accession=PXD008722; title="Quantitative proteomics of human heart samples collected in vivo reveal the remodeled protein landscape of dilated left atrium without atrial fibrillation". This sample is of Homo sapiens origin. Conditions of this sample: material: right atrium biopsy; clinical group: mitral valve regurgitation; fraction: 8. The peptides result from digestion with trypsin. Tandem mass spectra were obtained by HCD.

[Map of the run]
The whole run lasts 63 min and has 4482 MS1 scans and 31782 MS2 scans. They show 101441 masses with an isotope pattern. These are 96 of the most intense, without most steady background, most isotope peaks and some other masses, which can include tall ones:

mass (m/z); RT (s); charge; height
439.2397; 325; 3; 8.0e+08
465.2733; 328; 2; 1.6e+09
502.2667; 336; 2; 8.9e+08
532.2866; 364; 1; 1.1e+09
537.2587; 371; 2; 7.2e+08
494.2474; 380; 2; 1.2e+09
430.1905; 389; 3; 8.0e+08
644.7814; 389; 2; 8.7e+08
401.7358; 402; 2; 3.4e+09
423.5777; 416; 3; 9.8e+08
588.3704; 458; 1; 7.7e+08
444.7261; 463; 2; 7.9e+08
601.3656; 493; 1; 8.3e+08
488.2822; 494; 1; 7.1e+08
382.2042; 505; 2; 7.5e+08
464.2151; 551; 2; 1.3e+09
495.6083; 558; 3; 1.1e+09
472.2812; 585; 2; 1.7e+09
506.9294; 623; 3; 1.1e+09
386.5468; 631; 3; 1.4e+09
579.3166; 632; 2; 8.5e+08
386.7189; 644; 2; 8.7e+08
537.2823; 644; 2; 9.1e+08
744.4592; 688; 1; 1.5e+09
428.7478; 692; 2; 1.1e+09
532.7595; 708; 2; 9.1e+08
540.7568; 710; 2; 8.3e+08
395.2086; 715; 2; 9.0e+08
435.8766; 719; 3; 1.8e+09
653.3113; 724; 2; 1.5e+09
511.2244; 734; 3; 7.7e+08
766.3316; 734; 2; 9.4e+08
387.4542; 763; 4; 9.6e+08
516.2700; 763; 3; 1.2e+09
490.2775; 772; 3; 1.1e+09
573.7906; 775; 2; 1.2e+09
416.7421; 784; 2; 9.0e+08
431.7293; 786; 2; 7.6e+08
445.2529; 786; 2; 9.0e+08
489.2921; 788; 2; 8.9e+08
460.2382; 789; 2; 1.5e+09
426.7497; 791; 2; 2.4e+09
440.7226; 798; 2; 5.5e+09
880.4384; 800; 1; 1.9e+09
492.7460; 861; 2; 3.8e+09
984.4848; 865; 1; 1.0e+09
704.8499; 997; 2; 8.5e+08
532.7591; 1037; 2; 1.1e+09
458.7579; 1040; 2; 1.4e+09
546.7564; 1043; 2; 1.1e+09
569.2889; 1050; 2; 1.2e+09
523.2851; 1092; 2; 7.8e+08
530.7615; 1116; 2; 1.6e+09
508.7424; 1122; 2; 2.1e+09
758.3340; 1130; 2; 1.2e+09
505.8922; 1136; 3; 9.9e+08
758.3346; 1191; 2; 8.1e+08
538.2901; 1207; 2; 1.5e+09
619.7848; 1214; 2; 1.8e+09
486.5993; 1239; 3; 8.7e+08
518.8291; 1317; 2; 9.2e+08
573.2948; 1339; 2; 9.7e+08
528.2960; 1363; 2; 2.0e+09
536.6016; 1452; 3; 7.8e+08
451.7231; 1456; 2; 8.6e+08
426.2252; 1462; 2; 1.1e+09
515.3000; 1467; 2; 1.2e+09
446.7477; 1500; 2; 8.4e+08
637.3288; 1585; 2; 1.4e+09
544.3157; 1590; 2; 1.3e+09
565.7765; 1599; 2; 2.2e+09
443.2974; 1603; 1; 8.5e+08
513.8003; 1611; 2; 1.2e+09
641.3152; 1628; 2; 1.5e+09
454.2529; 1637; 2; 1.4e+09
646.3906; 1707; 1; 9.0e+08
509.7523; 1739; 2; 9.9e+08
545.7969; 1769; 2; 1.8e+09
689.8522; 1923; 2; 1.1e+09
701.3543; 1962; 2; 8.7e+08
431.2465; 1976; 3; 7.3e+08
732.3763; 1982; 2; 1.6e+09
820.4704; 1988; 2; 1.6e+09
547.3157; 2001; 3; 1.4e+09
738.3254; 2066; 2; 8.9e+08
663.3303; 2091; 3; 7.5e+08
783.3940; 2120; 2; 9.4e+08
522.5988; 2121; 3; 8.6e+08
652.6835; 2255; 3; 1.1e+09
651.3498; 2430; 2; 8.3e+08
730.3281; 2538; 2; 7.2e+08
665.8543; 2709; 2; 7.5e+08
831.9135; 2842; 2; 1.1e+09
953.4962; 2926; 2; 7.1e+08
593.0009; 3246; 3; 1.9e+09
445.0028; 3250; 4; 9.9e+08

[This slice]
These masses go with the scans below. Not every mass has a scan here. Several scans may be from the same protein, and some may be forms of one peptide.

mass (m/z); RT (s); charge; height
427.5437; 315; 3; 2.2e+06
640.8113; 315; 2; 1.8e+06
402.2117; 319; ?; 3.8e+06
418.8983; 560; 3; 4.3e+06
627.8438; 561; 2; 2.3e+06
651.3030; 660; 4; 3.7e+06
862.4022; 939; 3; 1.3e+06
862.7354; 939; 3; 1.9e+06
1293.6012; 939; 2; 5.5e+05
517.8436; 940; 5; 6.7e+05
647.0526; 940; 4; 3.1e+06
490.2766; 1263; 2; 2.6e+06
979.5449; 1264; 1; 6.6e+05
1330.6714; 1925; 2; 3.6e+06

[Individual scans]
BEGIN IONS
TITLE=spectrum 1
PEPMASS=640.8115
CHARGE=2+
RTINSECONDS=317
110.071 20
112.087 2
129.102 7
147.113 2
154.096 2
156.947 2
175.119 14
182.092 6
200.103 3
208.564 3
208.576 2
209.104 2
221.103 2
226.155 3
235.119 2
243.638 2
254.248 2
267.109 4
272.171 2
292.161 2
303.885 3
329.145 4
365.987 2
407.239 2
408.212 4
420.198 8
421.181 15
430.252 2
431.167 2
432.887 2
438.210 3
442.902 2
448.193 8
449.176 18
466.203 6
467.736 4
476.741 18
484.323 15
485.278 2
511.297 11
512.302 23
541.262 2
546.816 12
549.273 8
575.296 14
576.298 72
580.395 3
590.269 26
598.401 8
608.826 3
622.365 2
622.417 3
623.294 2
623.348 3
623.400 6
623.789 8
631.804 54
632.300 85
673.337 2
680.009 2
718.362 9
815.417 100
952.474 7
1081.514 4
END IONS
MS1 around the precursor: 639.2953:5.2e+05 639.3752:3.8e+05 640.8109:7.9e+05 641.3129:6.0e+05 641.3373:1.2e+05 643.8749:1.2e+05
Fragment assignments: 110.07 = immonium H | 112.09 = immonium R-NH3 | 175.12 = y1+ | 182.09 = b2-H2O+ | 200.10 = b2+ | 226.16 = internal-PK | 235.12 = internal-HP | 267.11 = internal-EH | 329.15 = b3+ | 408.21 = y7++ | 438.21 = a4+ | 448.19 = b4-H2O+ | 449.18 = b4-NH3+ | 466.20 = b4+ | 467.74 = y8-H2O++ | 476.74 = y8++ | 541.26 = y9++ | 590.27 = y5+ | 631.80 = prec-H2O++ | 632.30 = prec-NH3++ | 673.34 = b6-H2O+ | 718.36 = y6+ | 815.42 = y7+ | 952.47 = y8+ | 1081.51 = y9+
Proposed peptide: QAEHPKPSAC(+57.02)R (confidence 99%)

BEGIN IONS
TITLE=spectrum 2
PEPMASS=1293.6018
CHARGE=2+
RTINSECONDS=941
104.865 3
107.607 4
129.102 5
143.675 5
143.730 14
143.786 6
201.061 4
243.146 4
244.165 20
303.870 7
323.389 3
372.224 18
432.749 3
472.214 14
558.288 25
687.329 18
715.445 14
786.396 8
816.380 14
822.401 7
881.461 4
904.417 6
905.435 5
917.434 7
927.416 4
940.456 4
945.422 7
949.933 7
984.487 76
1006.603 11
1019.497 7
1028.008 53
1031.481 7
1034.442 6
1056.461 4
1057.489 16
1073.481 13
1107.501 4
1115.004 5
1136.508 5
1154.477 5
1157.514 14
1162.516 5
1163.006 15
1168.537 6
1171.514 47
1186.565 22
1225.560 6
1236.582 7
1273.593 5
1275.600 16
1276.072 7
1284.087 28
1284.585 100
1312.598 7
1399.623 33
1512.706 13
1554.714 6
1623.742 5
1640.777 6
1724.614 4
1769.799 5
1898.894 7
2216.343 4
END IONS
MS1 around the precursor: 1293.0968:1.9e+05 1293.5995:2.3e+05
Fragment assignments: 129.10 = y1-H2O+ | 243.15 = b2+ | 244.17 = y2+ | 372.22 = y4+ | 472.21 = b4+ | 558.29 = y6+ | 687.33 = y7+ | 786.40 = y8+ | 816.38 = b7+ | 917.43 = y9+ | 927.42 = b8-H2O+ | 940.46 = y18-H2O++ | 945.42 = b8+ | 949.93 = b17++ | 1031.48 = y10+ | 1034.44 = b19-NH3++ | 1056.46 = b9-NH3+ | 1057.49 = y20++ | 1073.48 = b9+ | 1115.00 = y21++ | 1162.52 = b22-H2O++ | 1163.01 = b22-NH3++ | 1168.54 = y11+ | 1171.51 = b22++ | 1186.57 = b10+ | 1225.56 = y12+ | 1273.59 = b11+ | 1284.09 = prec-H2O++ | 1284.59 = prec-NH3++ | 1312.60 = y13+ | 1399.62 = y14+ | 1512.71 = y15+ | 1554.71 = b14+ | 1623.74 = y16-NH3+ | 1640.78 = y16+ | 1769.80 = y17+
Proposed peptide: NKNDSEKEQISSGHNMVEGEGAPK selected as M+1 (confidence 99%)

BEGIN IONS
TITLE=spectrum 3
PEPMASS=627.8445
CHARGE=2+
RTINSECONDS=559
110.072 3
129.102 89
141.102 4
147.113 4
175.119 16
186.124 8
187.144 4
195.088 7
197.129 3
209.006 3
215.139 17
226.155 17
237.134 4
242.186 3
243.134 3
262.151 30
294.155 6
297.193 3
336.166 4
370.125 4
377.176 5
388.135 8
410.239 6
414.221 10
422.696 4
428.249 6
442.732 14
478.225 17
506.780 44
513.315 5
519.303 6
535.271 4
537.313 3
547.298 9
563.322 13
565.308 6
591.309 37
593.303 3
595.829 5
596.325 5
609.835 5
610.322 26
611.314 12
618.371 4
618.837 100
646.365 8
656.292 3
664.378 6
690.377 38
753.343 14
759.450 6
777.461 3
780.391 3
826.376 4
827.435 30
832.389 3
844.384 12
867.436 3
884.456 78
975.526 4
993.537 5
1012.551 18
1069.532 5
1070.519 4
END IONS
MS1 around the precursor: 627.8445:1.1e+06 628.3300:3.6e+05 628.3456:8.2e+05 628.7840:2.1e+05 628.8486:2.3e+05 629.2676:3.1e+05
Fragment assignments: 110.07 = immonium H | 175.12 = y1+ | 186.12 = internal-KG | 195.09 = internal-GH | 215.14 = a2+ | 237.13 = internal-HV | 242.19 = internal-LK | 243.13 = b2+ | 262.15 = y2+ | 294.16 = internal-GHV | 410.24 = b4-H2O+ | 414.22 = y7++ | 428.25 = b4+ | 442.73 = y8++ | 478.23 = y4+ | 506.78 = y9++ | 537.31 = a5+ | 547.30 = b5-H2O+ | 563.32 = y10++ | 565.31 = b5+ | 591.31 = y5+ | 618.84 = prec-H2O++ | 646.37 = b6-H2O+ | 664.38 = b6+ | 690.38 = y6+ | 759.45 = b7-H2O+ | 777.46 = b7+ | 827.44 = y7+ | 867.44 = y8-NH3+ | 884.46 = y8+ | 975.53 = b9-H2O+ | 993.54 = b9+ | 1012.55 = y9+
Proposed peptide: ELKGHVISESR (confidence 99%)

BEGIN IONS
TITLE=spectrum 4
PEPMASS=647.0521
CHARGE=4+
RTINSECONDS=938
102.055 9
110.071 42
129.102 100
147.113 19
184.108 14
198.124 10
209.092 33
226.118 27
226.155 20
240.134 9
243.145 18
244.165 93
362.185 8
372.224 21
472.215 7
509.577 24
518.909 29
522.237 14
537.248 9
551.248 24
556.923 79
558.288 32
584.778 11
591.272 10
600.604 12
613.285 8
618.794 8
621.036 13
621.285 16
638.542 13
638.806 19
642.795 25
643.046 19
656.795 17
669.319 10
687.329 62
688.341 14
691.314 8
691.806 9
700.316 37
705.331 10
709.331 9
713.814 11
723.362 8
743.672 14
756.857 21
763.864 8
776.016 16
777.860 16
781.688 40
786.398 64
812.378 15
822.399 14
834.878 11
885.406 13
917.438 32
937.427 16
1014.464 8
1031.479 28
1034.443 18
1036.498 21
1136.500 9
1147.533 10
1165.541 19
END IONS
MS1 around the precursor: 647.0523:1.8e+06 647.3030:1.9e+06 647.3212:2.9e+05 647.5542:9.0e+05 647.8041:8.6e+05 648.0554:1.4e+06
Fragment assignments: 102.06 = immonium E | 110.07 = immonium H | 129.10 = y1-H2O+ | 147.11 = y1+ | 226.12 = b2-NH3+ | 226.16 = y2-H2O+ | 243.15 = b2+ | 244.17 = y2+ | 372.22 = y4+ | 472.22 = b4+ | 518.91 = b14+++ | 537.25 = b9++ | 556.92 = b15+++ | 558.29 = y6+ | 584.78 = y11++ | 600.60 = b16+++ | 613.29 = y12++ | 642.80 = prec-NH3++++ | 643.05 = prec-NH3++++ isotope | 656.80 = y13++ | 669.32 = y7-H2O+ | 687.33 = y7+ | 691.31 = y14-H2O++ | 691.81 = y14-NH3++ | 700.32 = y14++ | 705.33 = y20+++ | 709.33 = b13++ | 743.67 = y21+++ | 756.86 = y15++ | 777.86 = b14++ | 781.69 = y22+++ | 786.40 = y8+ | 812.38 = y16-NH3++ | 834.88 = b15++ | 885.41 = y17++ | 917.44 = y9+ | 1014.46 = b18++ | 1031.48 = y10+
Proposed peptide: NKNDSEKEQISSGHNMVEGEGAPK (confidence 99%)

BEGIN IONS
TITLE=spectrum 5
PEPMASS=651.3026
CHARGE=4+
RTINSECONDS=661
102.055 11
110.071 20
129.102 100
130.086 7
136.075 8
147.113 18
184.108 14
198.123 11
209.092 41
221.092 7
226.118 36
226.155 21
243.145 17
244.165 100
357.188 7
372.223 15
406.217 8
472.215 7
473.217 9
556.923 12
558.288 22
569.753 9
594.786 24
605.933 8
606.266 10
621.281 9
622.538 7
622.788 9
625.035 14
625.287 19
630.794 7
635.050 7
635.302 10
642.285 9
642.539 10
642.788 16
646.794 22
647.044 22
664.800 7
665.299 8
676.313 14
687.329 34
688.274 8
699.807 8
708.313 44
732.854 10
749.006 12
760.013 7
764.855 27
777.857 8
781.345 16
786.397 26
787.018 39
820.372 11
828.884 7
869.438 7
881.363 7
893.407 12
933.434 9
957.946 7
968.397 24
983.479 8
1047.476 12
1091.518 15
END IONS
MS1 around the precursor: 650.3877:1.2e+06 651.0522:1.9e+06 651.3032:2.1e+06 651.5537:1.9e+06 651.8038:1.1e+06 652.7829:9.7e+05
Fragment assignments: 102.06 = immonium E | 110.07 = immonium H | 129.10 = y1-H2O+ | 130.09 = y1-NH3+ | 147.11 = y1+ | 226.12 = b2-NH3+ | 226.16 = y2-H2O+ | 243.15 = b2+ | 244.17 = y2+ | 357.19 = b3+ | 372.22 = y4+ | 472.22 = b4+ | 473.22 = b8++ | 556.92 = b15+++ | 558.29 = y6+ | 605.93 = b16+++ | 606.27 = b16+++ isotope | 621.28 = y12++ | 622.54 = y23++++ | 622.79 = y23++++ isotope | 635.05 = prec-CH4SO++++ | 635.30 = prec-CH4SO++++ isotope | 646.79 = prec-NH3++++ | 647.04 = prec-NH3++++ isotope | 664.80 = y13++ | 665.30 = y13++ isotope | 676.31 = y14-CH4SO++ | 687.33 = y7+ | 699.81 = y14-NH3++ | 708.31 = y14++ | 732.85 = y15-CH4SO++ | 749.01 = y21+++ | 764.86 = y15++ | 777.86 = b14++ | 786.40 = y8+ | 787.02 = y22+++ | 820.37 = y16-NH3++ | 828.88 = y16++ | 869.44 = y9-CH4SO+ | 893.41 = y17++ | 933.43 = y9+ | 983.48 = y10-CH4SO+ | 1047.48 = y10+
Proposed peptide: NKNDSEKEQISSGHNM(+15.99)VEGEGAPK selected as M+1 (confidence 99%)

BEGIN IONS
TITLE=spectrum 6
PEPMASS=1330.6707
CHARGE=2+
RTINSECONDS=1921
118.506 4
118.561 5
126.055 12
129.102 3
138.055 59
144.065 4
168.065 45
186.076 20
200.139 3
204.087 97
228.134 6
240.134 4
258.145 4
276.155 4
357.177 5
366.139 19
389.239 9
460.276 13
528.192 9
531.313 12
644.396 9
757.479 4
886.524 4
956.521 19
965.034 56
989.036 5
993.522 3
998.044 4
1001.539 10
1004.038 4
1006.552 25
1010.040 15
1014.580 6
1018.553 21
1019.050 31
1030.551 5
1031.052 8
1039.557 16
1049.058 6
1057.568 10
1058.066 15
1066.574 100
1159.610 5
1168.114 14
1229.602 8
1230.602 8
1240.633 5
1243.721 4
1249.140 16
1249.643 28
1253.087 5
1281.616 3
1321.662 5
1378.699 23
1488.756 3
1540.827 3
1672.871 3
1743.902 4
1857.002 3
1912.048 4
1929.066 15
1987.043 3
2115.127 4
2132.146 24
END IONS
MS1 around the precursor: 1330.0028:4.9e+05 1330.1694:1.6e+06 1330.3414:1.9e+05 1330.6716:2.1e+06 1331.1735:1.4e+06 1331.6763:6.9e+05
Fragment assignments: 129.10 = y1-H2O+ | 138.06 = oxonium HexNAc fragment | 144.07 = oxonium HexNAc fragment | 168.07 = oxonium HexNAc-2H2O | 186.08 = oxonium HexNAc-H2O | 200.14 = a2+ | 204.09 = oxonium HexNAc | 228.13 = b2+ | 258.15 = y2-H2O+ | 276.16 = y2+ | 357.18 = b3+ | 366.14 = oxonium HexHexNAc | 389.24 = y3+ | 460.28 = y4+ | 528.19 = oxonium Hex2HexNAc | 531.31 = y5+ | 644.40 = y6+ | 757.48 = y7+ | 886.52 = y8+ | 965.03 = Y0++ | 1014.58 = y9+ | 1066.57 = Y1++ | 1168.11 = Y2++ | 1243.72 = y11+ | 1249.14 = Y3++ | 1249.64 = Y3++ isotope | 1540.83 = b14+ | 1929.07 = Y0+ | 2132.15 = Y1+
Proposed peptide: NLEKN(+730.26)STKQEILAALEK selected as M+1 (confidence 90%)

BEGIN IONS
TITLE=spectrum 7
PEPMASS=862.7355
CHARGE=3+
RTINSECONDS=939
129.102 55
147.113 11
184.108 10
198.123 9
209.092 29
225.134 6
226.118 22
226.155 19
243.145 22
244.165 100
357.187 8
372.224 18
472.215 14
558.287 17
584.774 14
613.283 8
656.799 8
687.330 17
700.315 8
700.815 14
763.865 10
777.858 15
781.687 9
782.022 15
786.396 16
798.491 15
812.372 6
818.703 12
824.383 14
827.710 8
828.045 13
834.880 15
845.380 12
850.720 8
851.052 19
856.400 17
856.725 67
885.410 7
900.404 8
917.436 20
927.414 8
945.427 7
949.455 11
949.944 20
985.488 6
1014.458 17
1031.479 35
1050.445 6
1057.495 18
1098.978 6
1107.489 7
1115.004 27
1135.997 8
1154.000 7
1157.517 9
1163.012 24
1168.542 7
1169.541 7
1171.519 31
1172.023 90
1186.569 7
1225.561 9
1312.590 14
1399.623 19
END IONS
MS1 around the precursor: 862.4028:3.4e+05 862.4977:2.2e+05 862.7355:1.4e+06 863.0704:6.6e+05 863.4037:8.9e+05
Fragment assignments: 129.10 = y1-H2O+ | 147.11 = y1+ | 225.13 = b2-H2O+ | 226.12 = b2-NH3+ | 226.16 = y2-H2O+ | 243.15 = b2+ | 244.17 = y2+ | 357.19 = b3+ | 372.22 = y4+ | 472.22 = b4+ | 558.29 = y6+ | 584.77 = y11++ | 613.28 = y12++ | 656.80 = y13++ | 687.33 = y7+ | 700.32 = y14++ | 700.82 = b13-NH3++ | 777.86 = b14++ | 781.69 = y22+++ | 782.02 = y22+++ isotope | 786.40 = y8+ | 812.37 = y16-NH3++ | 824.38 = y23+++ | 834.88 = b15++ | 856.40 = prec-H2O+++ | 856.73 = prec-NH3+++ | 885.41 = y17++ | 900.40 = b16++ | 917.44 = y9+ | 927.41 = b8-H2O+ | 945.43 = b8+ | 949.46 = y18++ | 949.94 = b17++ | 1014.46 = b18++ | 1031.48 = y10+ | 1057.50 = y20++ | 1098.98 = b20-NH3++ | 1107.49 = b20++ | 1115.00 = y21++ | 1136.00 = b21++ | 1163.01 = b22-NH3++ | 1168.54 = y11+ | 1169.54 = b10-NH3+ | 1171.52 = b22++ | 1172.02 = y22++ | 1186.57 = b10+ | 1225.56 = y12+ | 1312.59 = y13+ | 1399.62 = y14+
Proposed peptide: NKNDSEKEQISSGHNMVEGEGAPK selected as M+1 (confidence 99%)

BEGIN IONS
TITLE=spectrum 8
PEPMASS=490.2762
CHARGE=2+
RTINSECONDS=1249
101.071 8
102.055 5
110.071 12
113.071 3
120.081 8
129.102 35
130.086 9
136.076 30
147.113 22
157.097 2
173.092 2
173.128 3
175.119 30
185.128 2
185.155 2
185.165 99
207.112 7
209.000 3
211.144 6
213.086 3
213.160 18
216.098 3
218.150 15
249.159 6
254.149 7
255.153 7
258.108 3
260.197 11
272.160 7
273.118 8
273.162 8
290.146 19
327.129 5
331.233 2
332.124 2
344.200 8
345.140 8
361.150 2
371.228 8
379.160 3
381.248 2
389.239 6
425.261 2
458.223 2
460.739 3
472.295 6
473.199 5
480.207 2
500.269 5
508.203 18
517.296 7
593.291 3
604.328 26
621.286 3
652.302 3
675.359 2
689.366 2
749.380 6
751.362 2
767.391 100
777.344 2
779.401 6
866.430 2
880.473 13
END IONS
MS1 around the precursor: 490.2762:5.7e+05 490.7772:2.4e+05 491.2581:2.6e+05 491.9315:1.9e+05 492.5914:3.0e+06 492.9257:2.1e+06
Fragment assignments: 101.07 = immonium Q | 102.06 = immonium E | 129.10 = y1-H2O+ | 130.09 = y1-NH3+ | 136.08 = immonium Y | 147.11 = y1+ | 185.17 = a2+ | 213.16 = b2+ | 216.10 = internal-SQ | 258.11 = internal-QE | 260.20 = y2+ | 327.13 = internal-SQE-H2O | 345.14 = internal-SQE | 361.15 = internal-YSQ-H2O | 371.23 = y3-H2O+ | 379.16 = internal-YSQ | 389.24 = y3+ | 458.22 = internal-SQEL | 500.27 = y4-NH3+ | 508.20 = internal-YSQE | 517.30 = y4+ | 604.33 = y5+ | 749.38 = y6-H2O+ | 767.39 = y6+ | 880.47 = y7+
Proposed peptide: VIYSQELK (confidence 99%)

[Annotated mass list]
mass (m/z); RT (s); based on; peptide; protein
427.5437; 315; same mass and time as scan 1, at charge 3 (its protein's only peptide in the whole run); QAEHPKPSAC(+57.02)R; CDKN1B (rests on one peptide)
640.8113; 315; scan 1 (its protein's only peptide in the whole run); QAEHPKPSAC(+57.02)R; CDKN1B (rests on one peptide)
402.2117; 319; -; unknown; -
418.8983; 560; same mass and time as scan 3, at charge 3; ELKGHVISESR; FBXO40
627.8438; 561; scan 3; ELKGHVISESR; FBXO40
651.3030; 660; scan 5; NKNDSEKEQISSGHNM(+15.99)VEGEGAPK selected as M+1; FBXO40
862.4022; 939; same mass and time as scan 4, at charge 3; NKNDSEKEQISSGHNMVEGEGAPK; FBXO40
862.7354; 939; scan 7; NKNDSEKEQISSGHNMVEGEGAPK selected as M+1; FBXO40
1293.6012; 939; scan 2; NKNDSEKEQISSGHNMVEGEGAPK selected as M+1; FBXO40
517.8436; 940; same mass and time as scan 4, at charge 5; NKNDSEKEQISSGHNMVEGEGAPK; FBXO40
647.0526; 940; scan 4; NKNDSEKEQISSGHNMVEGEGAPK; FBXO40
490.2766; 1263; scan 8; VIYSQELK; FBXO40
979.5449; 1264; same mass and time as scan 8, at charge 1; VIYSQELK; FBXO40
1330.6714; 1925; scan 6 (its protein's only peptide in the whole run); NLEKN(+730.26)STKQEILAALEK selected as M+1; PSAP (rests on one peptide)

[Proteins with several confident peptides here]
- Scans 2, 3, 4, 5, 7 and 8: 3 peptides of F-box only protein 40 (FBXO40, Q9UH90). These scans cover residues 242-265, 407-417 and 534-541 of its 709 residues.